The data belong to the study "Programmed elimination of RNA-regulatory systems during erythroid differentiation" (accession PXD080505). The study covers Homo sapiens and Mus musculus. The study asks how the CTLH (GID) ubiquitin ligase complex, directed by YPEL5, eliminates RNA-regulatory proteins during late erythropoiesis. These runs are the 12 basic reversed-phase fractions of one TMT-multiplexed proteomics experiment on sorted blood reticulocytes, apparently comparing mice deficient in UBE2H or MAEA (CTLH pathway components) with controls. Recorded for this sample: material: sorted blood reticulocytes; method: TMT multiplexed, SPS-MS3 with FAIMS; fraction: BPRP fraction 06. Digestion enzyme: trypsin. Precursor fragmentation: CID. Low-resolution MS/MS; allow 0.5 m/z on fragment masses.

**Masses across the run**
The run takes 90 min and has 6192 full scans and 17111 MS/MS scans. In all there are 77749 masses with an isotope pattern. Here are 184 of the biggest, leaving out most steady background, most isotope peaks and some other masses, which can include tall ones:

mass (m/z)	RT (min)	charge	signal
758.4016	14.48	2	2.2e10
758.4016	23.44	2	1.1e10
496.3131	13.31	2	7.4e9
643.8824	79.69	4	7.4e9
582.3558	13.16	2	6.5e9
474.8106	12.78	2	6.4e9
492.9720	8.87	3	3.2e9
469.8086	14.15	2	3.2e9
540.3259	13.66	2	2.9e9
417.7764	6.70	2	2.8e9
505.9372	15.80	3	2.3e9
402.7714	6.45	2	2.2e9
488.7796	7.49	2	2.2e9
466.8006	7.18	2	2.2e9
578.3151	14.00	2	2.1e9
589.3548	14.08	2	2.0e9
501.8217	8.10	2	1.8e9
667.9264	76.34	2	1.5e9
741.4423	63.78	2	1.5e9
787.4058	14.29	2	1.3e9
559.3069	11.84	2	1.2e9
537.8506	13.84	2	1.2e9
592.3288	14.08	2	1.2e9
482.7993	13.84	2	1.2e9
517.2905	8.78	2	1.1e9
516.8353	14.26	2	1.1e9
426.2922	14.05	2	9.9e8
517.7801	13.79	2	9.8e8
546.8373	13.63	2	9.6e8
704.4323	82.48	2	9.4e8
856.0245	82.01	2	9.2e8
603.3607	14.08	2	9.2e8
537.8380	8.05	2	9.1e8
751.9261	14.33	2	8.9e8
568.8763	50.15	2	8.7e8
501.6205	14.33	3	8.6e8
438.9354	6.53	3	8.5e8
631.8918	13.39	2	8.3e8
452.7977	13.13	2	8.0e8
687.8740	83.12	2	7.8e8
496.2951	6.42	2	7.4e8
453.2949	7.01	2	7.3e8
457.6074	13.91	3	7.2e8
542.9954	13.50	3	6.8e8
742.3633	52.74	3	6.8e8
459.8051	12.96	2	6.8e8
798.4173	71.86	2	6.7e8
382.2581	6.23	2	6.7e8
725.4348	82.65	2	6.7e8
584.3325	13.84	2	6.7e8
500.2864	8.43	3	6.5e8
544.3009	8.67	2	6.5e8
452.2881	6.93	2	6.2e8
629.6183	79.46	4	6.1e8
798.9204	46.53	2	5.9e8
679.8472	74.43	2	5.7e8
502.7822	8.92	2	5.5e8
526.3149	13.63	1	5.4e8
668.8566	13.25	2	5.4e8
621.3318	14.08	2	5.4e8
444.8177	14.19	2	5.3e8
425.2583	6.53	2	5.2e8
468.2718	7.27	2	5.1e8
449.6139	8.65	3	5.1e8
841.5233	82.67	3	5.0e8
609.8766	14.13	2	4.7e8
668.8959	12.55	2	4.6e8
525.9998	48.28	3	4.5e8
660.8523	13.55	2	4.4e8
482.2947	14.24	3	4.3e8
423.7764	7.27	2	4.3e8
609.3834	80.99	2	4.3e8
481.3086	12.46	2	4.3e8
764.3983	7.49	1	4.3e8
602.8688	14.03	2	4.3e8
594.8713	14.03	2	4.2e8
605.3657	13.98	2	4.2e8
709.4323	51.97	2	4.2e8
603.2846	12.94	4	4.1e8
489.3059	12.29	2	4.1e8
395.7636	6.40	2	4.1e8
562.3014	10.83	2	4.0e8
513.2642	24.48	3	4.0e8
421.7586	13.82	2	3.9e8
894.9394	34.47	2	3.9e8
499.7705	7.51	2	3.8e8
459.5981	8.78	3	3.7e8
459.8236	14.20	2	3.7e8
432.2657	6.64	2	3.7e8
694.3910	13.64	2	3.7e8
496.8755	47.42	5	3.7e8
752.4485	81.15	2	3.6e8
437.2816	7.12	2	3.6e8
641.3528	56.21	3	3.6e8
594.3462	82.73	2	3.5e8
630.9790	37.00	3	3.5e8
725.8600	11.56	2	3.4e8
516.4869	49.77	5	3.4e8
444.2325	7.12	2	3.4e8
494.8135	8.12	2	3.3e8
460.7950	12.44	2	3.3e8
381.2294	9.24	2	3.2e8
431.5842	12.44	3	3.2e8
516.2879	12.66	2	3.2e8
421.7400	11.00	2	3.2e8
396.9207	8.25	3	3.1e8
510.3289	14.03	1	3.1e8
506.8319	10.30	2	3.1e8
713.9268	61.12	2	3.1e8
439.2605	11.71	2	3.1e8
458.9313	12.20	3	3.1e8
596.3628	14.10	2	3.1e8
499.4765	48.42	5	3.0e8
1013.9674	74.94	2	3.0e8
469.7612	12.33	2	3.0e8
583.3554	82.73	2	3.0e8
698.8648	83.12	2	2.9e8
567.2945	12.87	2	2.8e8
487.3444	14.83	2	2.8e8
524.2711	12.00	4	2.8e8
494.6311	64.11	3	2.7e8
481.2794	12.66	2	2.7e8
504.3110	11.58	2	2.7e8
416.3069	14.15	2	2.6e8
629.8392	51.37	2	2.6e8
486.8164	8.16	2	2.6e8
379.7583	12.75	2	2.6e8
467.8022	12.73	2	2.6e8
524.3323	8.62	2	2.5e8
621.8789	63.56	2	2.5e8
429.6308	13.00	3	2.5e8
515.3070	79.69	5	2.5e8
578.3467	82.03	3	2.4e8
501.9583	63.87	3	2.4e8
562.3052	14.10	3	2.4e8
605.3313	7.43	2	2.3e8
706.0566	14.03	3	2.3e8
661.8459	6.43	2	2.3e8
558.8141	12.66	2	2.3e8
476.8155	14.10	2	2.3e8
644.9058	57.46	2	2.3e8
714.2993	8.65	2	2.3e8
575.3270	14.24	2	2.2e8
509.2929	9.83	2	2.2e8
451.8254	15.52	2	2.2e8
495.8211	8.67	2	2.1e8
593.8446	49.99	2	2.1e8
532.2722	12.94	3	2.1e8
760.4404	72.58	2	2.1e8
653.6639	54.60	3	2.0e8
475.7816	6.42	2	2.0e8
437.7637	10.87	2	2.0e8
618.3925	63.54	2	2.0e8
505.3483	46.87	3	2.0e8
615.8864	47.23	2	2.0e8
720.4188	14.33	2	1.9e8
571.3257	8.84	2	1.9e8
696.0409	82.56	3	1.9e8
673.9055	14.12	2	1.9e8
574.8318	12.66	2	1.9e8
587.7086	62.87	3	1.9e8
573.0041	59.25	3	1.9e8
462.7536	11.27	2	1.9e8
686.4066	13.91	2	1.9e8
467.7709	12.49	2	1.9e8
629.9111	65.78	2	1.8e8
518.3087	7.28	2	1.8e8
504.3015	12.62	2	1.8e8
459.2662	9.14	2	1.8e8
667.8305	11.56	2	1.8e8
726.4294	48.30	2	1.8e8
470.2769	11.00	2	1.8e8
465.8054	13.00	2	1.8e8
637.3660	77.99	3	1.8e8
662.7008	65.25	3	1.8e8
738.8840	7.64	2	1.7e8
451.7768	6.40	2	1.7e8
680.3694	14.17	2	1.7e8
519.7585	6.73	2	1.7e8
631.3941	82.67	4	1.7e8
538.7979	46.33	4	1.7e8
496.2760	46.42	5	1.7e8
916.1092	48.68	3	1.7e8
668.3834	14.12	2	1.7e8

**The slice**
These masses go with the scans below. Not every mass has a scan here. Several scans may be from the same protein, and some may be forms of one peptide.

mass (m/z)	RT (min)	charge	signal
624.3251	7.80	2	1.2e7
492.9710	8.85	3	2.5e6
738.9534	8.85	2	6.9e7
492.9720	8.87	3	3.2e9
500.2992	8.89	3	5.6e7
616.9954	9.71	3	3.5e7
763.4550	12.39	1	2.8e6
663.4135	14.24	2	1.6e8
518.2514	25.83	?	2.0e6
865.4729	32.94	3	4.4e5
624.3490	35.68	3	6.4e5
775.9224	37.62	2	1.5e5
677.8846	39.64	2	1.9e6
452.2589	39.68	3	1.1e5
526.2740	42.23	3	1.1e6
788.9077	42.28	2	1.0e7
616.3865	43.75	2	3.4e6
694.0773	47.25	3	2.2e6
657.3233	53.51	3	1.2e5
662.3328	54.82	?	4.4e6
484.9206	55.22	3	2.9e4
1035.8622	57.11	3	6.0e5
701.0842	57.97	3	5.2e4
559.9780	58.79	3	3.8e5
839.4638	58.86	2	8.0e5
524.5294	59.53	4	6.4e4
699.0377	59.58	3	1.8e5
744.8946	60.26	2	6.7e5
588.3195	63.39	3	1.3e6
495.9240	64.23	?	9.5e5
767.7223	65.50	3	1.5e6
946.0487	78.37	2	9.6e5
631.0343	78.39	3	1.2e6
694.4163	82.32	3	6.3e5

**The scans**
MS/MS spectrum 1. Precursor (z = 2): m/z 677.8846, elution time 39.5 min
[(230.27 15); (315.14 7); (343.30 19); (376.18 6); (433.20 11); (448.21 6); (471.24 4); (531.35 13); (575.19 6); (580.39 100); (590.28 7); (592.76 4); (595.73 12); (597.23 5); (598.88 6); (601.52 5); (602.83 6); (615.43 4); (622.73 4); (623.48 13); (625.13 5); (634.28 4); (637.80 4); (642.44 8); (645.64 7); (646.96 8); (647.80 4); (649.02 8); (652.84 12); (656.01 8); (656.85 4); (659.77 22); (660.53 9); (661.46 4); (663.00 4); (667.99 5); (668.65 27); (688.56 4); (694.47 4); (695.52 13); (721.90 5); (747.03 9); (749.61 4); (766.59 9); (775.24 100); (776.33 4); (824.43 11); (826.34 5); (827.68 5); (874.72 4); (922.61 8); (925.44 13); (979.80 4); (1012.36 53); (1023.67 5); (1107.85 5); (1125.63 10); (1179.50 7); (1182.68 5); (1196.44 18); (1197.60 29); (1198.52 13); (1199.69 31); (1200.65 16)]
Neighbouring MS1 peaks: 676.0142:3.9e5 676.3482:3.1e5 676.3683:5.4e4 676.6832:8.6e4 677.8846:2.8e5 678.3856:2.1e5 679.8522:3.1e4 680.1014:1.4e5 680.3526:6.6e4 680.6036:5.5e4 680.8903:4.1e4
Peak labels:
775.24	b5
580.39	y3
1012.36	y7
668.65	prec-18^2
343.30	b1
925.44	y6
695.52	y4
531.35	b3
824.43	y5
433.20	y2
642.44	b4-18
922.61	b6
315.14	a1
376.18	y1
776.33	b5 isotope
First choice: (tmt)-ISTEDFGK(tmt) [0.99]

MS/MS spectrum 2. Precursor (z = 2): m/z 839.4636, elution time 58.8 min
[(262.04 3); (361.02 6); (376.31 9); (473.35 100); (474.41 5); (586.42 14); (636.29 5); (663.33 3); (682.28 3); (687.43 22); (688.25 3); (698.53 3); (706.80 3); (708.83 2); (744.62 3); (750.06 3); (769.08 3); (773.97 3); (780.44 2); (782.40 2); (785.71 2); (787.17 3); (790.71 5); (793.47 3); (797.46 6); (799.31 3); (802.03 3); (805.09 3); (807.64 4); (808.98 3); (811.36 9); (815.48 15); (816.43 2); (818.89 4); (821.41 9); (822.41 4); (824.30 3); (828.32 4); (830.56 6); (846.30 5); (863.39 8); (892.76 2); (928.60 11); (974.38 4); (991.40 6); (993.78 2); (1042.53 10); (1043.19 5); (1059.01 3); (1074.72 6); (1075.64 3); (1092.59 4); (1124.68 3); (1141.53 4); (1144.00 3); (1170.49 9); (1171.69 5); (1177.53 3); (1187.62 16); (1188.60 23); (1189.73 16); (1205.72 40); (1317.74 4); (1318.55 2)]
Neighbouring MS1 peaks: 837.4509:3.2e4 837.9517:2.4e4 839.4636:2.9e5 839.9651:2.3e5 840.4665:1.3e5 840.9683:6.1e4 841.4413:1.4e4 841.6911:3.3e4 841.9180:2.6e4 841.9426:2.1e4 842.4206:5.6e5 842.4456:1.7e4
Peak labels:
473.35	y2
1205.72	b10
1188.60	b10-17
687.43	y4
1187.62	b10-18
1189.73	y8
815.48	y5
586.42	y3
928.60	y6
1042.53	y7
376.31	y1
863.39	b7
991.40	b8
830.56	prec-18^2
797.46	y5-18
361.02	b3
846.30	b7-17
636.29	b5
474.41	y2 isotope
974.38	b8-17
1317.74	y9
1092.59	b9
688.25	y4 isotope
262.04	b2
1318.55	y9 isotope
816.43	y5 isotope
782.40	y11^2
First choice: NM(ox)VQFNLQTLPK(tmt) [0.99]

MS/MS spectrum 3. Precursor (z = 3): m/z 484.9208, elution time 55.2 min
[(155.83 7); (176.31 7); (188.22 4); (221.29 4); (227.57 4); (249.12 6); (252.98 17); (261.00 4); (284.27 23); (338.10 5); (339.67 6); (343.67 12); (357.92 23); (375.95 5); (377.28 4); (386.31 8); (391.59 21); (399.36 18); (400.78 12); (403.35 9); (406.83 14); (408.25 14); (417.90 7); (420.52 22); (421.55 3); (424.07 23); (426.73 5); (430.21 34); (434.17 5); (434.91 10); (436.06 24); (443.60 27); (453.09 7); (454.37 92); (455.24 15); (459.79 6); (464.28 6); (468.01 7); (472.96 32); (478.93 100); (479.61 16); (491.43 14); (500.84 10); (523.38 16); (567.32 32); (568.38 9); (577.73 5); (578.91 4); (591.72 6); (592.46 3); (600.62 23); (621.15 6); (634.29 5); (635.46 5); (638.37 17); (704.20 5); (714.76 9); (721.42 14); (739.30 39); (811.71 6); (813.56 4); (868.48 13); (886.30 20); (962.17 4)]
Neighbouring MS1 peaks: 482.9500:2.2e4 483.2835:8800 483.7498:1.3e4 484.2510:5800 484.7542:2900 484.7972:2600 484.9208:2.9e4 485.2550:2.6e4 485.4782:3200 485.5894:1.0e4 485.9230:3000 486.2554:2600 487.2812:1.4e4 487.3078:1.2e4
Peak labels:
478.93	prec-18^3
454.37	b2
739.30	y6
430.21	b9^3
567.32	b3
472.96	b6-18^2
443.60	y7^2
357.92	b4^2
284.27	b3^2
600.62	b8^2
886.30	y7
399.36	b5-18^2
252.98	y2
638.37	y5
523.38	b7-18^2
455.24	b2 isotope
408.25	b5^2
491.43	y4 or y8-18^2
434.91	y7-18^2
568.38	b3 isotope
227.57	b2^2
First choice: (tmt)-SHIFTFTHSF [0.99]

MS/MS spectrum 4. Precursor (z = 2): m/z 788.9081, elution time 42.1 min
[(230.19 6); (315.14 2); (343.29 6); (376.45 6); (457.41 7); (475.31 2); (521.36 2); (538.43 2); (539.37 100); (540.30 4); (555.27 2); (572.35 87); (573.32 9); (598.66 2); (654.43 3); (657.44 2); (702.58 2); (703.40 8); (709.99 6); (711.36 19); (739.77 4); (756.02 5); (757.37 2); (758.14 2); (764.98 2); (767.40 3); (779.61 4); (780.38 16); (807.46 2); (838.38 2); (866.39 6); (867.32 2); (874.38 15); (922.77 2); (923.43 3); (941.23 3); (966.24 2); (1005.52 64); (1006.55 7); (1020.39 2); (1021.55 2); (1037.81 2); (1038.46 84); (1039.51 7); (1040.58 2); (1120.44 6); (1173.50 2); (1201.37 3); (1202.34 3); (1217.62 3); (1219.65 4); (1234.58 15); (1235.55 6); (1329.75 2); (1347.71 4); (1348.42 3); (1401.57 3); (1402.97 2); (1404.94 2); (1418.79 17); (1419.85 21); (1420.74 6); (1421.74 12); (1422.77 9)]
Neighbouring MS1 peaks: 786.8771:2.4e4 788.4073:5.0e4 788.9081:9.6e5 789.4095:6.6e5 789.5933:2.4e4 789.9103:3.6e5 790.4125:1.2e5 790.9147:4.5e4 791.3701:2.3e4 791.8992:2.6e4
Peak labels:
539.37	y2
572.35	b3
1038.46	b7
1005.52	y6
711.36	y4
1234.58	y8
874.38	y5
573.32	b3 isotope
703.40	b4
1006.55	y6 isotope
1039.51	b7 isotope
457.41	b2
866.39	b5
343.29	b1
1120.44	y7
1235.55	y8 isotope
540.30	y2 isotope
654.43	y3
923.43	b6
1217.62	y8-17
838.38	a5
1020.39	b7-18
867.32	b5 isotope
521.36	y2-18
First choice: (tmt)-LNDMYGDYK(tmt) [0.99]

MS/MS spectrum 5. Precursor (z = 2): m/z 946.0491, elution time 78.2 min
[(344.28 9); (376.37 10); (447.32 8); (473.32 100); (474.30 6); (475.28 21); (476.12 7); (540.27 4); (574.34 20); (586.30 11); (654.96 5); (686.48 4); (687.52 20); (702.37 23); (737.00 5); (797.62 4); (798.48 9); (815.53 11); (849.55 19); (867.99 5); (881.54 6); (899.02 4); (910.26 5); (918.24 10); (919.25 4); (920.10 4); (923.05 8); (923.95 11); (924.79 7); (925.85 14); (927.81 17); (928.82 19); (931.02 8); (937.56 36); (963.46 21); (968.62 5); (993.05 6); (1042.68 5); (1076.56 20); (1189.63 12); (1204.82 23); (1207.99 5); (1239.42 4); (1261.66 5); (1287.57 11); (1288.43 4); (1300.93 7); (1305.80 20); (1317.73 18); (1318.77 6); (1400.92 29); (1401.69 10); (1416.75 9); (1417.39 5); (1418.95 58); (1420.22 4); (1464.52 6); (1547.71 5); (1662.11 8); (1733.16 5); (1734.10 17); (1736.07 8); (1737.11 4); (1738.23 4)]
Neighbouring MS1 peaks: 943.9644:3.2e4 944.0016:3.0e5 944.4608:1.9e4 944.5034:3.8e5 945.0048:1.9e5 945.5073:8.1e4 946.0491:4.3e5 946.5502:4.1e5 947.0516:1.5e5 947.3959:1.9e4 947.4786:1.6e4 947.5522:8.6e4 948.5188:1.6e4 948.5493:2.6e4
Relative to scan 2, the neutral mass is about 213.17 Da heavier. Shared peaks include that scan's y2, y3, y4, y5, y6, y7, y8 and y9. Shifted by that mass: that scan's b2 to 475.28, b3 to 574.34, b5 to 849.55, b7 to 1076.56, b8 to 1204.82.
Peak labels:
473.32	y2
1418.95	b10
1400.92	b10-18
702.37	b4
1204.82	b8
963.46	b6
475.28	b2
574.34	b3
1305.80	b9
687.52	y4
1076.56	b7
928.82	y6
849.55	b5
1317.73	y9
1189.63	y8
586.30	y3
815.53	y5
1287.57	b9-18
376.37	y1
1416.75	y10
344.28	b1
798.48	y5-17
447.32	a2
476.12	b2 isotope
1318.77	y9 isotope
474.30	y2 isotope
1547.71	y11
1042.68	y7
1288.43	b9-18 isotope
797.62	y5-18
First choice: (tmt)-NMVQFNLQTLPK(tmt) [0.99]

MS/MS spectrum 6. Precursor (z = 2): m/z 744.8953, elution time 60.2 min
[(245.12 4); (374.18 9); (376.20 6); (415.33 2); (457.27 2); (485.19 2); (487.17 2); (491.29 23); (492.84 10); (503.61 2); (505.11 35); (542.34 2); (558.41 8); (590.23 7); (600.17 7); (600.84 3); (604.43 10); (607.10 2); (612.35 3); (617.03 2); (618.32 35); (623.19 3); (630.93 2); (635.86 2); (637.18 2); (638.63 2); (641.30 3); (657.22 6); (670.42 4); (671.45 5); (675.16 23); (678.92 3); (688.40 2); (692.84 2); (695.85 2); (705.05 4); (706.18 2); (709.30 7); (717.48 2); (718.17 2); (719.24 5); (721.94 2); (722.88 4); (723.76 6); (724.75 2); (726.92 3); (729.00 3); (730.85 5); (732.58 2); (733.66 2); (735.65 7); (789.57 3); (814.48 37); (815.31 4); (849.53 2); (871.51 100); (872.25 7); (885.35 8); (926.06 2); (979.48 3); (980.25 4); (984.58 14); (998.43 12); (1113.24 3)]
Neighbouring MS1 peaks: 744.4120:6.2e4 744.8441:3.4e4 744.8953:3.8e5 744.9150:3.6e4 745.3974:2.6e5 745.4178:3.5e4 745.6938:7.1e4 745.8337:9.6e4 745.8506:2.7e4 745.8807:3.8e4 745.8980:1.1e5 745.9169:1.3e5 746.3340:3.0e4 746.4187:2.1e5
Peak labels:
871.51	y6
814.48	y5
505.11	b4
618.32	b5
491.29	y2
675.16	b6
984.58	y7
998.43	b9
604.43	y3
492.84	y7^2
374.18	b3
885.35	b8
558.41	y8^2
590.23	a5
600.17	b5-18
657.22	b6-18
376.20	y1
815.31	y5 isotope
245.12	b2
487.17	b4-18
717.48	y4
First choice: DEEMIGPIIDK(tmt) [0.50]; or DEEMIGPILDK(tmt) [0.50]
The I/L forms fit the peaks equally well.

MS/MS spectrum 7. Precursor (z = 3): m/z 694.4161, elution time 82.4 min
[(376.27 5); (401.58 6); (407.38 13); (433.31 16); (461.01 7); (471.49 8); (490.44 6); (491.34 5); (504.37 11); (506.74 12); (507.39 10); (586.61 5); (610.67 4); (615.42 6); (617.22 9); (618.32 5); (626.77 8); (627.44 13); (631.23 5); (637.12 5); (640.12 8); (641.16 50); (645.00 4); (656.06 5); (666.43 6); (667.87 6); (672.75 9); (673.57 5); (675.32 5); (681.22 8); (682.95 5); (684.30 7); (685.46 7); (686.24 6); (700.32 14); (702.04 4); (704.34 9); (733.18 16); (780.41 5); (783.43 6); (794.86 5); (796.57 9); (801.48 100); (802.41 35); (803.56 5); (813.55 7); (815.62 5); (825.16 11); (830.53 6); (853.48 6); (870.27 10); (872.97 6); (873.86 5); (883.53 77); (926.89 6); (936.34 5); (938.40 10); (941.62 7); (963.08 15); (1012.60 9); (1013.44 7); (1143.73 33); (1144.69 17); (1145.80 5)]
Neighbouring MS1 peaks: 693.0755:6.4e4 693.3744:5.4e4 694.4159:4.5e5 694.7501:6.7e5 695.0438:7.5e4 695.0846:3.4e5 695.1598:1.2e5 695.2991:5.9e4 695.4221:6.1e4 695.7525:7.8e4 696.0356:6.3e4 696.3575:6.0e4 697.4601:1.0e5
Peak labels:
801.48	y6
641.16	b9^2
802.41	y6 isotope
1143.73	b8
1144.69	b8 isotope
733.18	b11^2
433.31	y2
700.32	b4
407.38	b5^2
506.74	b7^2
504.37	y3
825.16	b13^2
938.40	y7
870.27	y14^2
617.22	y4
1012.60	b7
796.57	y13^2
704.34	y5
471.49	b6^2
941.62	b6
813.55	b5
1013.44	b7 isotope
783.43	y6-18
490.44	b2
853.48	b14^2
376.27	y1
First choice: (tmt)-LFPLIQAMHPSLAGK(tmt) [0.99]

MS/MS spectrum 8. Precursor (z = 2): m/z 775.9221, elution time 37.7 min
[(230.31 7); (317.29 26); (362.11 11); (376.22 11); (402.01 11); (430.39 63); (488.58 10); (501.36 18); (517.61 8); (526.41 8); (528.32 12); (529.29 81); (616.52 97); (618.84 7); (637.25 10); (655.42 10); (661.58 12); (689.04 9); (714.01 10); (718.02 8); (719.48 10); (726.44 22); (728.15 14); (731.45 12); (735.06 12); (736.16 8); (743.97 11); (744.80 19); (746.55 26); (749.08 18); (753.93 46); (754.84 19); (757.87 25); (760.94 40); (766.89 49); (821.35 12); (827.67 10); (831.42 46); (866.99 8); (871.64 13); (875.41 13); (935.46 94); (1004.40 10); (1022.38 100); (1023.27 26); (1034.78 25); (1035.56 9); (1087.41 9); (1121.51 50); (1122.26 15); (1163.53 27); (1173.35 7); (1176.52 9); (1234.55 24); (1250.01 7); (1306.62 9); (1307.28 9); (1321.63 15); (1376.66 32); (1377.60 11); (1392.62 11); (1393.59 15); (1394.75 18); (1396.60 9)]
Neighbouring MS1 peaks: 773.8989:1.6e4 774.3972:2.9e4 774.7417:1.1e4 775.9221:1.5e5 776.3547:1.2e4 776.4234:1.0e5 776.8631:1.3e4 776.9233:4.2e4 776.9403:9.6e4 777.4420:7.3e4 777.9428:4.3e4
Peak labels:
1022.38	y9
616.52	b4
935.46	y8
529.29	b3
430.39	b2
1121.51	y10
766.89	prec-18^2
1376.66	b11
1163.53	b9
317.29	b1
1023.27	y9 isotope
1234.55	y11
501.36	a3
871.64	b7
821.35	y7-17
1377.60	b11 isotope
1004.40	y9-18
First choice: (tmt)-SLVSPASYENVR [0.99]

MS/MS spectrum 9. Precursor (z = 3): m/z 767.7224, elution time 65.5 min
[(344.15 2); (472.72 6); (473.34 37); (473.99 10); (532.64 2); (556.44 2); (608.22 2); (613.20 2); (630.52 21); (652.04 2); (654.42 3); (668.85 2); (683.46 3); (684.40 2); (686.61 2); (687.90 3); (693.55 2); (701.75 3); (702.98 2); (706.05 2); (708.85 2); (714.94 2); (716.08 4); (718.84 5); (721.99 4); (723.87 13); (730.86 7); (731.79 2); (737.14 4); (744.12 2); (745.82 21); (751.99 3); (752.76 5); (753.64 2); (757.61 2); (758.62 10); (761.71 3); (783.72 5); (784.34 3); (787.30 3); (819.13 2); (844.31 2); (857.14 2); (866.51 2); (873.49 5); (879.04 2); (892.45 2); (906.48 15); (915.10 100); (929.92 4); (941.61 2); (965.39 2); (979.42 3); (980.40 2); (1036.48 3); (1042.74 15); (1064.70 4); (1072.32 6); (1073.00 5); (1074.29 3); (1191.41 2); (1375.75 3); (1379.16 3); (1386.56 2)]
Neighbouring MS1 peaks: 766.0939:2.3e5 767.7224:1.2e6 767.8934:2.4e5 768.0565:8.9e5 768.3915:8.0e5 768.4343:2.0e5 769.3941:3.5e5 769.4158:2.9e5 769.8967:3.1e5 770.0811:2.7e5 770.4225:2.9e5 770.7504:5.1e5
Peak labels:
915.10	b14^2
473.34	y2
630.52	y9^2
1042.74	b7
873.49	y13^2
929.92	y14^2
979.42	y15^2
751.99	y11^2
687.90	y10^2
556.44	b3
344.15	b1
First choice: (tmt)-NVLGWQDANSTEFDPK(tmt) and a sodium ion in place of a proton (+21.982 Da), position not fixed by the fragments [0.90]

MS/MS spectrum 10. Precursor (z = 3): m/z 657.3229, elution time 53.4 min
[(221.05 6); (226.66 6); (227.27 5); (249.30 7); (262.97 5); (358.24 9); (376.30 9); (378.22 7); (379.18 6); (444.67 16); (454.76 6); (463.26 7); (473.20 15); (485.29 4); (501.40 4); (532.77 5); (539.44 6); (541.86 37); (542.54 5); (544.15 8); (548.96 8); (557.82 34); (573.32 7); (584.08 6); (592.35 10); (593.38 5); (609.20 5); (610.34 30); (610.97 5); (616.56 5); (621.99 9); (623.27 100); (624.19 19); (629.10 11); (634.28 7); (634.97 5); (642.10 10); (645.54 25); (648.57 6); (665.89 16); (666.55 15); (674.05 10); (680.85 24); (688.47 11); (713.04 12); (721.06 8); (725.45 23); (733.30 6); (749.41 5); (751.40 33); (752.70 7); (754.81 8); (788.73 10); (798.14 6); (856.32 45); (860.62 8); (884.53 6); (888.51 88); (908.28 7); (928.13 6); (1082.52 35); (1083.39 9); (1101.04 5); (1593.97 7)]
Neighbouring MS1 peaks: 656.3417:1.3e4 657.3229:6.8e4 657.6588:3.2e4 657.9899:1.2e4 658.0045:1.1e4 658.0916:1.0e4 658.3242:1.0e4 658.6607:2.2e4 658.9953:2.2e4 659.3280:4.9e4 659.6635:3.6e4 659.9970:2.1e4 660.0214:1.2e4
Peak labels:
623.27	b3 or b8^2
888.51	b5
856.32	y5
541.86	y7^2
1082.52	y7
557.82	b7^2
751.40	b4
610.34	y3
680.85	b9^2
725.45	y4
444.67	b5^2
674.05	y9^2
592.35	y3-18
1083.39	y7 isotope
358.24	y1-18
376.30	y1
548.96	b7-18^2
463.26	y2
733.30	b4-18
532.77	y7-18^2
First choice: (tmt)-FMDQHPEMDFSK(tmt) [0.99]

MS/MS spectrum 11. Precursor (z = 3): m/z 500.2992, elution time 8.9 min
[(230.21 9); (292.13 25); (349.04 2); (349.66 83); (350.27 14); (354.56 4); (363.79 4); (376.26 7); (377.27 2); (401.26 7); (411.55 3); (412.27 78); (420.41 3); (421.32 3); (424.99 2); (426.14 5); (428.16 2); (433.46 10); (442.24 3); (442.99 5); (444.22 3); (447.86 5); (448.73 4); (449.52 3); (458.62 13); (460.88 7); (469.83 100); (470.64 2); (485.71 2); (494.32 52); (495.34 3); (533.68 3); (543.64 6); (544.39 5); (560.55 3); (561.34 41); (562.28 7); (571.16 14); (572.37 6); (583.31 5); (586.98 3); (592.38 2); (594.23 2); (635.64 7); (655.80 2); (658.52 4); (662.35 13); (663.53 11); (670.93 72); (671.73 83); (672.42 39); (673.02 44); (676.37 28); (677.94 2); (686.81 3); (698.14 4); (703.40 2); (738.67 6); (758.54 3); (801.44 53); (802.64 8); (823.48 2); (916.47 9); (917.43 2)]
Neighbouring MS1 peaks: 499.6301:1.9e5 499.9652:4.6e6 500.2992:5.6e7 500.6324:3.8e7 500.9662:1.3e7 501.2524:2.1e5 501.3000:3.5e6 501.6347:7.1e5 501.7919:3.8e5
Peak labels: -
First choice: none found

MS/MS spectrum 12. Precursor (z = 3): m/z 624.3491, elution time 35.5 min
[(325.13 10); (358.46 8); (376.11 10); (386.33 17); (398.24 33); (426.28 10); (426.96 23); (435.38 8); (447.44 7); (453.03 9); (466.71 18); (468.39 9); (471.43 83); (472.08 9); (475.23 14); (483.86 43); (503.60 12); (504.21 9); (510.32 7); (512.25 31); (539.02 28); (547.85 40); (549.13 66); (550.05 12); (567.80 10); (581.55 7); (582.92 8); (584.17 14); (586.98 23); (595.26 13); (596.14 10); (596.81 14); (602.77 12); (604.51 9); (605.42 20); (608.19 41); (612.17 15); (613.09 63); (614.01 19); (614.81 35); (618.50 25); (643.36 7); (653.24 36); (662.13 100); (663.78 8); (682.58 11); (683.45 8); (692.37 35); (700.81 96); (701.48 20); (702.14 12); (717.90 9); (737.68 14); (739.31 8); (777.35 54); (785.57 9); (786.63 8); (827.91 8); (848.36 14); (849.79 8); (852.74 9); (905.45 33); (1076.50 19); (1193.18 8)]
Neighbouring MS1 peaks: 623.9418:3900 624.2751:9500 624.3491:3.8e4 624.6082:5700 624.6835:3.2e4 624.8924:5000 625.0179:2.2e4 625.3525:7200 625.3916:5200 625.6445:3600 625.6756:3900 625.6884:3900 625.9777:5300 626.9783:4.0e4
Peak labels:
662.13	b11^2 or y5
700.81	y13^2
471.43	b2
549.13	y4
777.35	y6
483.86	b7^2
547.85	b9^2
398.24	b5^2
905.45	y8
512.25	b8^2
539.02	y10^2 or b9-18^2
618.50	prec-18^3
426.96	b6^2
605.42	b10^2
1076.50	y10
848.36	y7
595.26	y11^2
550.05	y4 isotope
682.58	b4
643.36	y12-18^2
510.32	y9^2
First choice: LK(tmt)PNLGNGADLPNYR [0.99]

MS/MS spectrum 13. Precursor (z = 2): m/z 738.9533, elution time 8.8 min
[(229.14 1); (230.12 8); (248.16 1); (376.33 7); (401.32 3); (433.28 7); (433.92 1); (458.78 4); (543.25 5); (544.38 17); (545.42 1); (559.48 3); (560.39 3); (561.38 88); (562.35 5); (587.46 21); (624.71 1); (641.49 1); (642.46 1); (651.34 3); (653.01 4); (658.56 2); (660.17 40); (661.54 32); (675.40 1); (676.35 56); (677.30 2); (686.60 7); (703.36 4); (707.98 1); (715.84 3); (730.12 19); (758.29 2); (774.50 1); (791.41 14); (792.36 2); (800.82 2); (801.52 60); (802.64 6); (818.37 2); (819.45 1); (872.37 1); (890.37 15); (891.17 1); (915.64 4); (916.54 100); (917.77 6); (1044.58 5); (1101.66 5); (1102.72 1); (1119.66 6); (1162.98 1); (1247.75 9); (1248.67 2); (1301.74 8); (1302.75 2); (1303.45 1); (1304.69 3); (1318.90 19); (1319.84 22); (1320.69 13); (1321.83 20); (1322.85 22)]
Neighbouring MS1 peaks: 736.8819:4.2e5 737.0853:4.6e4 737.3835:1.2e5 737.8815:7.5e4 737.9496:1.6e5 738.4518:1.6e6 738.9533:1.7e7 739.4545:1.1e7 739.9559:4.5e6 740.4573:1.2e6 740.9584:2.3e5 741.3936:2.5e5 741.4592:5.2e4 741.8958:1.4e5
Peak labels:
916.54	b4
561.38	y3
801.52	b3
676.35	y4
587.46	b1
730.12	prec-18^2
544.38	y3-17
890.37	y6
791.41	y5
433.28	y2
686.60	b2
376.33	y1
802.64	b3 isotope
543.25	y3-18
1044.58	b5
562.35	y3 isotope
1101.66	b6
458.78	b4^2
559.48	a1
677.30	y4 isotope
792.36	y5 isotope
1102.72	b6 isotope
891.17	y6 isotope
545.42	y3-17 isotope
First choice: (tmt)-K(tmt)VDDQGK(tmt) [0.99]

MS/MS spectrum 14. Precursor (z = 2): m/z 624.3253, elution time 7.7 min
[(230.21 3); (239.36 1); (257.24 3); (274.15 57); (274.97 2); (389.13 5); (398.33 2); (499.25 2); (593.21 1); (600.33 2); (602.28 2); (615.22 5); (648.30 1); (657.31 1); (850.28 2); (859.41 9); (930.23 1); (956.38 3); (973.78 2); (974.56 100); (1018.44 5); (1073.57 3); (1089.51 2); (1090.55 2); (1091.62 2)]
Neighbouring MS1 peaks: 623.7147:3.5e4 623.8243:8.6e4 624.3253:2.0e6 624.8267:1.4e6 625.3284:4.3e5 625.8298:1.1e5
Peak labels:
974.56	b8
274.15	y2
859.41	b7
389.13	y3
615.22	prec-18^2
1073.57	b9
257.24	y2-17
956.38	b8-18
398.33	b2
499.25	b3
600.33	b4
657.31	b5
First choice: (tmt)-PATTGSDDVR [0.99]

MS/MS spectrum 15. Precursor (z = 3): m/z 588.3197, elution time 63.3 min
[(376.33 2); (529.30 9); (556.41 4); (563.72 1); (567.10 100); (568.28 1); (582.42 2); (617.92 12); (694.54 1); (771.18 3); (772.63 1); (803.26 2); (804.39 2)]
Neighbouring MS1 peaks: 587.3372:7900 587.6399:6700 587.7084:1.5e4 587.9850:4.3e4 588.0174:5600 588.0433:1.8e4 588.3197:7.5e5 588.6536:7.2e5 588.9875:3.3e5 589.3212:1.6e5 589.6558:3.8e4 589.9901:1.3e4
Peak labels:
567.10	y7^2
617.92	y8^2
529.30	b3
376.33	y1
582.42	prec-18^3
First choice: (tmt)-ALDTM(ox)NFDVIK(tmt) + a sodium ion in place of a proton (+21.982 Da) (site open) [0.40]

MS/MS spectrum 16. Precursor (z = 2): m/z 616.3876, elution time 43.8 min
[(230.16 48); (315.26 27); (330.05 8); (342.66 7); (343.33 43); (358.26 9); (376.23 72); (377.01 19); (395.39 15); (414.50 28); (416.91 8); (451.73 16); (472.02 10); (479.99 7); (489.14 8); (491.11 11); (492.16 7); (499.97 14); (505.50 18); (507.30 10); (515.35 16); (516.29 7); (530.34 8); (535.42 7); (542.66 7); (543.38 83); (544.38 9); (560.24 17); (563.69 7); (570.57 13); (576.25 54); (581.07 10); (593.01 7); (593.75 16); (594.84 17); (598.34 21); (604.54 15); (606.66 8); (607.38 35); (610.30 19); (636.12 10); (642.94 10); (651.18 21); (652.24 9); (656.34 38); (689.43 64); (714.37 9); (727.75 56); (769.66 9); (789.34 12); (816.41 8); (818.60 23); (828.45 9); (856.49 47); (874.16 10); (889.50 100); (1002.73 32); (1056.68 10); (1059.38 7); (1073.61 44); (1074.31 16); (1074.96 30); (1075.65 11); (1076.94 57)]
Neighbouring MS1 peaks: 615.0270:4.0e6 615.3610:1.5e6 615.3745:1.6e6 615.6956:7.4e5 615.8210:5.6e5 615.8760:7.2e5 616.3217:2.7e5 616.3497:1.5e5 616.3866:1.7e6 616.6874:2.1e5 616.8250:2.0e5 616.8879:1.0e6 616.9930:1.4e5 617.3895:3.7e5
Peak labels:
889.50	y6
543.38	b3
376.23	y1
689.43	y4
576.25	y3
856.49	b6
343.33	b1
656.34	b4
607.38	prec-18^2
414.50	b2
315.26	a1
818.60	y5
505.50	y2
515.35	a3
544.38	b3 isotope
358.26	y1-18
First choice: (tmt)-IAELAEK(tmt) [0.98]

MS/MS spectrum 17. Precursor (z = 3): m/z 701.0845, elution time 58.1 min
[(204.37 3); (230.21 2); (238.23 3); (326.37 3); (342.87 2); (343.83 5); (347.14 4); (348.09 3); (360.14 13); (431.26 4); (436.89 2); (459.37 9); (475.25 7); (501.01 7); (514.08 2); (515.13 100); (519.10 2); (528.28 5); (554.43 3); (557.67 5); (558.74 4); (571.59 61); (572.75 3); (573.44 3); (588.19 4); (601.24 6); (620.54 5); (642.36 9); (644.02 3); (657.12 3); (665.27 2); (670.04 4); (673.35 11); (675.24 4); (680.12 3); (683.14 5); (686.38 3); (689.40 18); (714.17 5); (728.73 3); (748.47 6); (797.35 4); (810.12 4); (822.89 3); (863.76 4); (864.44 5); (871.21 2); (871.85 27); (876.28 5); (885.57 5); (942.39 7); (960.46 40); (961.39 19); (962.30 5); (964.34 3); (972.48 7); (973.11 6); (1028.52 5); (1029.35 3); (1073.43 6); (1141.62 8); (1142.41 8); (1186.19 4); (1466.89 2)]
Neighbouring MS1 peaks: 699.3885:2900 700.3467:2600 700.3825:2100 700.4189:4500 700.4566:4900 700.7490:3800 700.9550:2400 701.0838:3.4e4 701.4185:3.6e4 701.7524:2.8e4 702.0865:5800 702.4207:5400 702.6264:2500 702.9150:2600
Peak labels:
515.13	b5^2
571.59	b6^2
960.46	y9
871.85	b12^2
961.39	y9 isotope
360.14	y3
1141.62	b6
475.25	y4
1073.43	y10
601.24	y11^2
1028.52	b5
714.17	b9^2
343.83	b2^2
588.19	y5
675.24	y6
1029.35	b5 isotope
686.38	b2
First choice: (tmt)-K(tmt)VTLQIPTSSLDANR [0.99]

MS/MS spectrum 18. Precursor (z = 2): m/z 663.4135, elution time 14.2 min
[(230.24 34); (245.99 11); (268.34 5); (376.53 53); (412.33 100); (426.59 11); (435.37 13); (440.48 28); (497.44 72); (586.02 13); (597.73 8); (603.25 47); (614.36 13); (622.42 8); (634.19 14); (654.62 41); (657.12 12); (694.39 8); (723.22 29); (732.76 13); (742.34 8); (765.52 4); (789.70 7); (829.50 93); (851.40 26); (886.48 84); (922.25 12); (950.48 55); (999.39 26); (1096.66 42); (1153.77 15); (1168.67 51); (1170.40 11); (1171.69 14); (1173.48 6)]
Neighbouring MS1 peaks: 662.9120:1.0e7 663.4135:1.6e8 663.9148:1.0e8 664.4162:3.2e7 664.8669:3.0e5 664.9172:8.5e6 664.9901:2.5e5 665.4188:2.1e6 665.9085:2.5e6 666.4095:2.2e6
Peak labels:
412.33	a2
829.50	y5
886.48	y6
497.44	b3
950.48	b7
376.53	y1
603.25	y3
654.62	prec-18^2
723.22	b5
440.48	b2
851.40	b6
999.39	y7
First choice: (tmt)-PIGPEQVK(tmt) [0.99]

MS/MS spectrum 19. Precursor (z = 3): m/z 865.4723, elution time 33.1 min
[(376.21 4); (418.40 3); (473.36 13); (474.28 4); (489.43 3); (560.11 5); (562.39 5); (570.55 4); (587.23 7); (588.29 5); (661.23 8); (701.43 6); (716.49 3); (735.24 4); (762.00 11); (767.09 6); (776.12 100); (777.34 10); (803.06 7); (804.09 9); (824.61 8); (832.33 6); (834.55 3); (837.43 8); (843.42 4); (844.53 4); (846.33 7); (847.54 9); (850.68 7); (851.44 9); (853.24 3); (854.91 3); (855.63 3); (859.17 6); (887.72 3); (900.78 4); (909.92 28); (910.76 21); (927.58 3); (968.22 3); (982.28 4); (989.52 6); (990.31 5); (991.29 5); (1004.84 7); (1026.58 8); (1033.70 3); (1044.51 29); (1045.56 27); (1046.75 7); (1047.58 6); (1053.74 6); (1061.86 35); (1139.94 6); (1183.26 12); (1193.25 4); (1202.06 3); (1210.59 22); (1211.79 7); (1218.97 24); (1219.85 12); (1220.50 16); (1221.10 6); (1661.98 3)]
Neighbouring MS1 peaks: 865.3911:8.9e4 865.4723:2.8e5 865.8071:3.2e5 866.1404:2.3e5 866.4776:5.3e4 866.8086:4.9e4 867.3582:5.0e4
Peak labels:
776.12	b11^2 or b6
1061.86	b17^2
1044.51	y8
909.92	y13^2
473.36	y2
851.44	y12-18^2
847.54	a7
661.23	b5
824.61	b12^2
587.23	y3
701.43	y9^2
989.52	b8
1053.74	y16^2
560.11	b4
376.21	y1
843.42	y6-17
716.49	y4
First choice: (tmt)-STAATDVNGFK(tmt)PSGSENPK(tmt) [0.99]

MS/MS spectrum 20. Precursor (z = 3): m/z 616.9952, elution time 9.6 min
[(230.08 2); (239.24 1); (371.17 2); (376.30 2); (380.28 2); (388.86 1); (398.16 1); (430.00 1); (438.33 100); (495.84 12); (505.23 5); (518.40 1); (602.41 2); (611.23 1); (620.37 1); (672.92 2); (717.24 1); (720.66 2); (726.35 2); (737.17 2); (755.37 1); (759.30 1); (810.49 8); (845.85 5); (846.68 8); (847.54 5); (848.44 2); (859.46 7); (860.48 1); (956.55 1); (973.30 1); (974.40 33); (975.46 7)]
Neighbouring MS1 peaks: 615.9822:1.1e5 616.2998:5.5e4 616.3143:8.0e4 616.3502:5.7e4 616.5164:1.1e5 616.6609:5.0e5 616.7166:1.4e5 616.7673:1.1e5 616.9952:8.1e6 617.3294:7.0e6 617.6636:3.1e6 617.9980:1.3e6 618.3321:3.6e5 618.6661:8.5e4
Peak labels:
438.33	y5^2
974.40	b8
495.84	y6^2
859.46	b7
975.46	b8 isotope
505.23	y2
376.30	y1
860.48	b7 isotope
First choice: (tmt)-PATTGSDDVRDEK(tmt) [0.99]

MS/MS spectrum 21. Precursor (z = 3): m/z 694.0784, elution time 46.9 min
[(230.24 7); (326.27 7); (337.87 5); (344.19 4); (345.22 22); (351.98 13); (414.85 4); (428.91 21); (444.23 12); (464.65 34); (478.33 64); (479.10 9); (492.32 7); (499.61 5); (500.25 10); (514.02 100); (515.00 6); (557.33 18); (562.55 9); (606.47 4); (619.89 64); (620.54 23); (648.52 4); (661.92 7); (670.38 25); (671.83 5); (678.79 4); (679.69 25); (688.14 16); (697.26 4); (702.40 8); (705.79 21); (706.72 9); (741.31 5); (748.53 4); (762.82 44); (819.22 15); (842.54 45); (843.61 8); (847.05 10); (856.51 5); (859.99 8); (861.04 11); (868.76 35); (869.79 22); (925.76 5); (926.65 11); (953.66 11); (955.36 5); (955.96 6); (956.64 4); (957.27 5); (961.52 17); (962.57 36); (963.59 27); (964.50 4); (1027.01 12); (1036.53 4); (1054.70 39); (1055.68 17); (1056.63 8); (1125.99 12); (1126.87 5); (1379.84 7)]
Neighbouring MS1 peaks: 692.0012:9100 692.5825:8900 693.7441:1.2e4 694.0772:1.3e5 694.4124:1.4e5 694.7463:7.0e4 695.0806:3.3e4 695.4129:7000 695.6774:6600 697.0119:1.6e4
Peak labels:
514.02	b6^2
619.89	b8^2
478.33	b5^2
842.54	y8
762.82	b11^2
1054.70	y10
868.76	y15^2
670.38	y6 or b9^2
345.22	b1
428.91	b4^2
705.79	b10^2
557.33	y5
1055.68	y10 isotope
688.14	prec-18^3
819.22	b12^2
351.98	b2^2
444.23	y4
953.66	b15^2
562.55	b7^2
702.40	b2
843.61	y8 isotope
326.27	y3-17
856.51	b4
First choice: (tmt)-DK(tmt)PGVAPDTALLTPAR [0.99]

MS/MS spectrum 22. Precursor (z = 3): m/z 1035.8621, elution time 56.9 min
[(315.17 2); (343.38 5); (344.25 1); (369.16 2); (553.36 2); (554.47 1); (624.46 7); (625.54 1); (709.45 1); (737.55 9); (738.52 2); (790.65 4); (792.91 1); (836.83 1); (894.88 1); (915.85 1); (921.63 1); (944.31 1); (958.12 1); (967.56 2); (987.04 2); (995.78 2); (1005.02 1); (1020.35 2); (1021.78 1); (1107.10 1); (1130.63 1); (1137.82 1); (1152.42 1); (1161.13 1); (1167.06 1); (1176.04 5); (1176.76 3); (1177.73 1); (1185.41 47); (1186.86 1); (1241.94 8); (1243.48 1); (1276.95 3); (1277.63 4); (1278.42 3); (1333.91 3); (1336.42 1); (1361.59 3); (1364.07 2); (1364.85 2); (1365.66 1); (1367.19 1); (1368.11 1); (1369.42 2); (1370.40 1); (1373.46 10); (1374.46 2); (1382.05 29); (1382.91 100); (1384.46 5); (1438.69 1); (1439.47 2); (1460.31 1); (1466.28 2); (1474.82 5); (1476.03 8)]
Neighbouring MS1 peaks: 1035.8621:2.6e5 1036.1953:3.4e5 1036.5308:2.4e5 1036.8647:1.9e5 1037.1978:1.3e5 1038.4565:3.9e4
Peak labels:
1185.41	y26^2 or b25^2
1382.05	y30^2
1373.46	y30-18^2
737.55	b5
1241.94	y27^2
624.46	b4
343.38	b1
1176.04	y26-18^2
790.65	y26^3
1333.91	y29^2
1276.95	y28^2
553.36	b3
1369.42	b28^2
738.52	b5 isotope
625.54	b4 isotope
First choice: (tmt)-LPLALPPASQGC(cam)SSGGSGSSAGGSGNPRPPR [0.90]

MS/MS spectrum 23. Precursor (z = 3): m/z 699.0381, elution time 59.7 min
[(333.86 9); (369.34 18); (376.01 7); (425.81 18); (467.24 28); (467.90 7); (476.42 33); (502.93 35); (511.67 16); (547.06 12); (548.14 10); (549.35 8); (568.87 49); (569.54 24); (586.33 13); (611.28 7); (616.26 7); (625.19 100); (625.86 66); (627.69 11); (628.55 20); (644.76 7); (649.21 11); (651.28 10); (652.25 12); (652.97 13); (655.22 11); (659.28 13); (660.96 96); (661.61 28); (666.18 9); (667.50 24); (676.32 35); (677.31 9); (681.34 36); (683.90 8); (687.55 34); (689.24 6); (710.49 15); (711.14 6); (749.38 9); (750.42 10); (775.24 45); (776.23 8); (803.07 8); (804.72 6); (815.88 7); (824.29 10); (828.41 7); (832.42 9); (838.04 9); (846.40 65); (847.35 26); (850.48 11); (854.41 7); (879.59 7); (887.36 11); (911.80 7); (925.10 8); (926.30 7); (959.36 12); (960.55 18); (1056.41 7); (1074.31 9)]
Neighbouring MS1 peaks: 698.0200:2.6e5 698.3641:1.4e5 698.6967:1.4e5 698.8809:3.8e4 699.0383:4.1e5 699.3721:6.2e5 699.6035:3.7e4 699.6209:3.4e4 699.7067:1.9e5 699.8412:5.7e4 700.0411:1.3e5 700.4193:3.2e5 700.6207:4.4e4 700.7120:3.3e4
Peak labels:
625.19	b10^2
660.96	b11^2
846.40	y7
568.87	b9^2
775.24	y6 or b13^2
676.32	y5
502.93	b8-18^2
476.42	b7^2
847.35	y7 isotope
369.34	b5^2
425.81	b6^2
511.67	b8^2
710.49	b12^2
659.28	y5-17
547.06	y4
959.36	y8
850.48	b6
677.31	y5 isotope
333.86	b4^2
832.42	b14^2 or b6-18
1056.41	y9-17
828.41	y7-18
First choice: (tmt)-DALHALTANLAVEDQER [0.99]

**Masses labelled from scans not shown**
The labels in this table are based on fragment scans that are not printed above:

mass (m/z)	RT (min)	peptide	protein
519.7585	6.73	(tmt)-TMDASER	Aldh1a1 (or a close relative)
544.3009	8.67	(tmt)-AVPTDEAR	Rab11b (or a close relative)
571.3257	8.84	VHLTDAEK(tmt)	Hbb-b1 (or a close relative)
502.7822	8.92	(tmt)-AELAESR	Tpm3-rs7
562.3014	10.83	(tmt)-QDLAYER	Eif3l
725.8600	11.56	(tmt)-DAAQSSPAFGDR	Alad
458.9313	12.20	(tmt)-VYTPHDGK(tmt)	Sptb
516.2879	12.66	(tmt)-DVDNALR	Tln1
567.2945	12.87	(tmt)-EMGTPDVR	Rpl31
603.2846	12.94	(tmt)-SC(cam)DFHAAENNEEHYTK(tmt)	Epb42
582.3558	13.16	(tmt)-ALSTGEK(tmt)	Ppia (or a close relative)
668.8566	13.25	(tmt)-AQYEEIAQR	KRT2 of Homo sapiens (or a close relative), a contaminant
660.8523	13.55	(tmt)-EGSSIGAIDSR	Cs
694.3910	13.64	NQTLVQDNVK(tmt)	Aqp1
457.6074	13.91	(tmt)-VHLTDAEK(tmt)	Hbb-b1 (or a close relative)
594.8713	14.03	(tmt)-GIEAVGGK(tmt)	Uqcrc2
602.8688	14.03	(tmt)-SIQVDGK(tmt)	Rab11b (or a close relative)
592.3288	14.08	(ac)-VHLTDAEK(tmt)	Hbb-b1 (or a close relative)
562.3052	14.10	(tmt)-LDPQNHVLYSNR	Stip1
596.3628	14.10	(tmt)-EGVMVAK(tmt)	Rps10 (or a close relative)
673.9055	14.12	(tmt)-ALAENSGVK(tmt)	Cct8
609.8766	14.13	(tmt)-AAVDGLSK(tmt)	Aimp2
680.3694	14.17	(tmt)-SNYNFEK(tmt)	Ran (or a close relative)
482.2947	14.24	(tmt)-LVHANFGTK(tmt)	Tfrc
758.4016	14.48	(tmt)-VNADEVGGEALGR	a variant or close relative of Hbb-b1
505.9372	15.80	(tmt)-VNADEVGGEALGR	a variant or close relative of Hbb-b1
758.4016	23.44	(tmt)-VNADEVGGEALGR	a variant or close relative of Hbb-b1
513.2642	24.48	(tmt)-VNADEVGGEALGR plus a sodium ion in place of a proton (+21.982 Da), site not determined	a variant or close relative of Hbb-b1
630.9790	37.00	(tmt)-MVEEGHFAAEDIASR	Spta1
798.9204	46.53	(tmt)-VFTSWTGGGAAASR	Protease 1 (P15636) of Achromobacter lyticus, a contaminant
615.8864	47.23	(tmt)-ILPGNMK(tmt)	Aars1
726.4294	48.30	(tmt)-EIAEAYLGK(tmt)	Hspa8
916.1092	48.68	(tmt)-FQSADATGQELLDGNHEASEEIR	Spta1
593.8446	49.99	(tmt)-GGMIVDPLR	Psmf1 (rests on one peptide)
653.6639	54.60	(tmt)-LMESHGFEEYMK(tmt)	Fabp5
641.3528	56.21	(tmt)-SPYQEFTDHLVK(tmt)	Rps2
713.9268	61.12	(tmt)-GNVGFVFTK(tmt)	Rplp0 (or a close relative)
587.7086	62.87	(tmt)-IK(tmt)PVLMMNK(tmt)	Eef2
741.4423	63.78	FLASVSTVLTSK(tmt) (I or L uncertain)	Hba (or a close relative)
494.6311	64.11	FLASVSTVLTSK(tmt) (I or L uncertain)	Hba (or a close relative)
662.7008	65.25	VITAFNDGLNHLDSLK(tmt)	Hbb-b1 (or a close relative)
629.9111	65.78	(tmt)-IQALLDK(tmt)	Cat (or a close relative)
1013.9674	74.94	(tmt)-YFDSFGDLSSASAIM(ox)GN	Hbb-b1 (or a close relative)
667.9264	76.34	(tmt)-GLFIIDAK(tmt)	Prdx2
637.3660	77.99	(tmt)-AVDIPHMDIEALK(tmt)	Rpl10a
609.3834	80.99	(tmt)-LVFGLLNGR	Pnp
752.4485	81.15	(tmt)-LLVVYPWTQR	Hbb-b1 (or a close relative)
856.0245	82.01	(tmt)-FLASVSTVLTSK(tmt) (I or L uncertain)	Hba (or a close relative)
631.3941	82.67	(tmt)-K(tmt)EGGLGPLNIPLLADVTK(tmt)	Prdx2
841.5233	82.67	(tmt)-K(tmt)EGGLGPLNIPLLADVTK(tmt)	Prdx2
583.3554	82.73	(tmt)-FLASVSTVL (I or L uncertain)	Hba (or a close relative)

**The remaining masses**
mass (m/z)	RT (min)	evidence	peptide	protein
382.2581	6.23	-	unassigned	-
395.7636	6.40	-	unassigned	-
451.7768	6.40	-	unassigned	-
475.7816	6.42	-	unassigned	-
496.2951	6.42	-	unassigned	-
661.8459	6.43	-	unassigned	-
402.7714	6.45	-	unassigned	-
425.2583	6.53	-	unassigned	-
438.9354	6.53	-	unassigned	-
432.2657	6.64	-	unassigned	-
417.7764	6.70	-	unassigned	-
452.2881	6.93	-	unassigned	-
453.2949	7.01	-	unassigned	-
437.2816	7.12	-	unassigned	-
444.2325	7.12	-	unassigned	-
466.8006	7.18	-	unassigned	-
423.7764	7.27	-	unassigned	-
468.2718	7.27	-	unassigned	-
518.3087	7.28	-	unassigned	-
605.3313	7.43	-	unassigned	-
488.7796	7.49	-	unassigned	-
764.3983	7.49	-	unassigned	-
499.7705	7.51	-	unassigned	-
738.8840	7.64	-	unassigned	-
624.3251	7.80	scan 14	(tmt)-PATTGSDDVR	G6pdx
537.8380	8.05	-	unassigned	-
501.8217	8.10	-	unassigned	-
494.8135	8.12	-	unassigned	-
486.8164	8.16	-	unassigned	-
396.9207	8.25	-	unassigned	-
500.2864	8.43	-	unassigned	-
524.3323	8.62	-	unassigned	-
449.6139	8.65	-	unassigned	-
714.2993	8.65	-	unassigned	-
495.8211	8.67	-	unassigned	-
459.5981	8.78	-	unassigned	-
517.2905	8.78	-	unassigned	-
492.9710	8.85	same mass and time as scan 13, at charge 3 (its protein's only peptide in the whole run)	(tmt)-K(tmt)VDDQGK(tmt)	Bpgm (rests on one peptide)
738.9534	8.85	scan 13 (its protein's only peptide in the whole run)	(tmt)-K(tmt)VDDQGK(tmt)	Bpgm (rests on one peptide)
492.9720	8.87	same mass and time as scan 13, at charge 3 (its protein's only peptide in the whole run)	(tmt)-K(tmt)VDDQGK(tmt)	Bpgm (rests on one peptide)
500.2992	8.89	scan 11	unassigned	-
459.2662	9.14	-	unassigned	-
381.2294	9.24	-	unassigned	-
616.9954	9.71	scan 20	(tmt)-PATTGSDDVRDEK(tmt)	G6pdx
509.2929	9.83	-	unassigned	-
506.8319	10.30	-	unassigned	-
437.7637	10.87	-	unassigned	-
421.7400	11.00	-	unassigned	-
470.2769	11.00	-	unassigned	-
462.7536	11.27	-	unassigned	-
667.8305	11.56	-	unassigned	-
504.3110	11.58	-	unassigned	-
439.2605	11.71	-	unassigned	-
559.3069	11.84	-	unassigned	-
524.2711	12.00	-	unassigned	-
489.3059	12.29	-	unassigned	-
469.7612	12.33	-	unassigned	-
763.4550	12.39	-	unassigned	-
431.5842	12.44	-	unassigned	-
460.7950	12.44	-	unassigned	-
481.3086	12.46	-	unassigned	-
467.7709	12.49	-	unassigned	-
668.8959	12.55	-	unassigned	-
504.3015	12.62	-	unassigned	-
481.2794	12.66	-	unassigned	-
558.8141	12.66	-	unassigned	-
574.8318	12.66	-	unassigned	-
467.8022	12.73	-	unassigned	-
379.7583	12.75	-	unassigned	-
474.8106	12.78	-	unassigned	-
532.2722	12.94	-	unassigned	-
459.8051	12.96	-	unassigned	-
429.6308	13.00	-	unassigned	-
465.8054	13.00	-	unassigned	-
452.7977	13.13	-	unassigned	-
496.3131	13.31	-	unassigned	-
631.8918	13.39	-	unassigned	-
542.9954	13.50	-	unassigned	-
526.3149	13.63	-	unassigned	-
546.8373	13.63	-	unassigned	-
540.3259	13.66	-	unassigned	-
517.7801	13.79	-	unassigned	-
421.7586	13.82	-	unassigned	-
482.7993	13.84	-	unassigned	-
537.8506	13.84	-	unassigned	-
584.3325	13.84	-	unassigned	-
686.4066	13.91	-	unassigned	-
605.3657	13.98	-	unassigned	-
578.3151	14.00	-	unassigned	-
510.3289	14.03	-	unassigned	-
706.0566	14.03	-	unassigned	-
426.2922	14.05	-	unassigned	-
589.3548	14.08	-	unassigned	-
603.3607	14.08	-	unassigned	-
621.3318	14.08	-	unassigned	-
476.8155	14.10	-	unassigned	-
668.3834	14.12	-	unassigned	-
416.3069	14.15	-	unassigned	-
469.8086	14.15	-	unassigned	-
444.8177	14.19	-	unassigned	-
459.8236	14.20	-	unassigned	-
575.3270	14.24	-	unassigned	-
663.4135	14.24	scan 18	(tmt)-PIGPEQVK(tmt)	Slc16a1
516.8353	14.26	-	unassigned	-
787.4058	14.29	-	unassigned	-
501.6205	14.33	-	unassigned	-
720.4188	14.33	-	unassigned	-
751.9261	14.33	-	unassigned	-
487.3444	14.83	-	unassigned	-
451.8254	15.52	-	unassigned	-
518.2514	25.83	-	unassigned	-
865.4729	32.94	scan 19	(tmt)-STAATDVNGFK(tmt)PSGSENPK(tmt)	Otud4
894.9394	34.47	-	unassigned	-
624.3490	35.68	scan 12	LK(tmt)PNLGNGADLPNYR	Nudc
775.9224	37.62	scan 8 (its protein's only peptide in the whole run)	(tmt)-SLVSPASYENVR	Rac2 (rests on one peptide)
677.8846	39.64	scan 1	(tmt)-ISTEDFGK(tmt)	Ap4e1
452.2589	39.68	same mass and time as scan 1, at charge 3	(tmt)-ISTEDFGK(tmt)	Ap4e1
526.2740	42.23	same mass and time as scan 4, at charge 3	(tmt)-LNDMYGDYK(tmt)	Slc16a1
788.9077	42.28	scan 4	(tmt)-LNDMYGDYK(tmt)	Slc16a1
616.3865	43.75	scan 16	(tmt)-IAELAEK(tmt)	Ap4e1
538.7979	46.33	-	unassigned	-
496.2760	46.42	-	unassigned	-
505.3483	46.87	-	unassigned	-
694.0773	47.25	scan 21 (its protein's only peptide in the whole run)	(tmt)-DK(tmt)PGVAPDTALLTPAR	Bmp2k (rests on one peptide)
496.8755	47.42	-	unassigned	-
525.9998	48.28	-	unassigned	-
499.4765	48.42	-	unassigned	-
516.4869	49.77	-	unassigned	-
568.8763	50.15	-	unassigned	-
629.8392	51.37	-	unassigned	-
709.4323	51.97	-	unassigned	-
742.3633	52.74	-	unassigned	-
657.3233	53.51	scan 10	(tmt)-FMDQHPEMDFSK(tmt)	Nudc
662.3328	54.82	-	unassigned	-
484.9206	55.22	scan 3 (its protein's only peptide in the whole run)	(tmt)-SHIFTFTHSF	Ermap (rests on one peptide)
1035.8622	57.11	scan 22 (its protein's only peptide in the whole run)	(tmt)-LPLALPPASQGC(cam)SSGGSGSSAGGSGNPRPPR	Hspbp1 (rests on one peptide)
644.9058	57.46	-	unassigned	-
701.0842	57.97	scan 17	(tmt)-K(tmt)VTLQIPTSSLDANR	Kif13b
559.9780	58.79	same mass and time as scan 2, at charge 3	NM(ox)VQFNLQTLPK(tmt)	Eif3d
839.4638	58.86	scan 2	NM(ox)VQFNLQTLPK(tmt)	Eif3d
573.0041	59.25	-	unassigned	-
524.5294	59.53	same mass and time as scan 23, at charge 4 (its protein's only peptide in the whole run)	(tmt)-DALHALTANLAVEDQER	Apol8 (rests on one peptide)
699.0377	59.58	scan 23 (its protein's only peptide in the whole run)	(tmt)-DALHALTANLAVEDQER	Apol8 (rests on one peptide)
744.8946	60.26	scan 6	DEEMIGPIIDK(tmt) (I or L uncertain)	Ola1
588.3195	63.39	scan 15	(tmt)-ALDTM(ox)NFDVIK(tmt) with a sodium ion in place of a proton (+21.982 Da) (unlocalised) (only a guess)	Pabpc1 (or a close relative), if the peptide is right
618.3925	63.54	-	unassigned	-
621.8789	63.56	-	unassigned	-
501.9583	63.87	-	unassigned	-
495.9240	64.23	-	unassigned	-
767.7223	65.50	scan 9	(tmt)-NVLGWQDANSTEFDPK(tmt) plus a sodium ion in place of a proton (+21.982 Da), site not determined	Ctps1
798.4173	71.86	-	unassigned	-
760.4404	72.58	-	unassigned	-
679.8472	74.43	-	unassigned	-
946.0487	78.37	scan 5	(tmt)-NMVQFNLQTLPK(tmt)	Eif3d
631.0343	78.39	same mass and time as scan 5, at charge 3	(tmt)-NMVQFNLQTLPK(tmt)	Eif3d
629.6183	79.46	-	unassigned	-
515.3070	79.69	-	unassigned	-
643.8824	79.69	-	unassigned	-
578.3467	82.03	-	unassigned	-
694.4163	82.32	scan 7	(tmt)-LFPLIQAMHPSLAGK(tmt)	Pabpc1
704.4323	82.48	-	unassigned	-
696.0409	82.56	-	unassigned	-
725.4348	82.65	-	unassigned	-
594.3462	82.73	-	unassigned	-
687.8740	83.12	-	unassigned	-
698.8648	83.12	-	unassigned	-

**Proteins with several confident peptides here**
- Scans 1 and 16: 2 peptides of AP-4 complex subunit epsilon-1 (Ap4e1, Q80V94). These scans cover residues 432-438 and 1021-1028 of its 1122 residues.
- Scans 4 and 18: 2 peptides of Monocarboxylate transporter 1 (Slc16a1, P53986). These scans cover residues 197-204 and 405-413 of its 493 residues.
- Scans 10 and 12: 2 peptides of Nuclear migration protein nudC (Nudc, O35685). These scans cover residues 160-174 and 317-328 of its 332 residues.
- Scans 14 and 20: 2 peptides of Glucose-6-phosphate 1-dehydrogenase X (G6pdx, Q00612). These scans cover residues 276-288 of its 515 residues.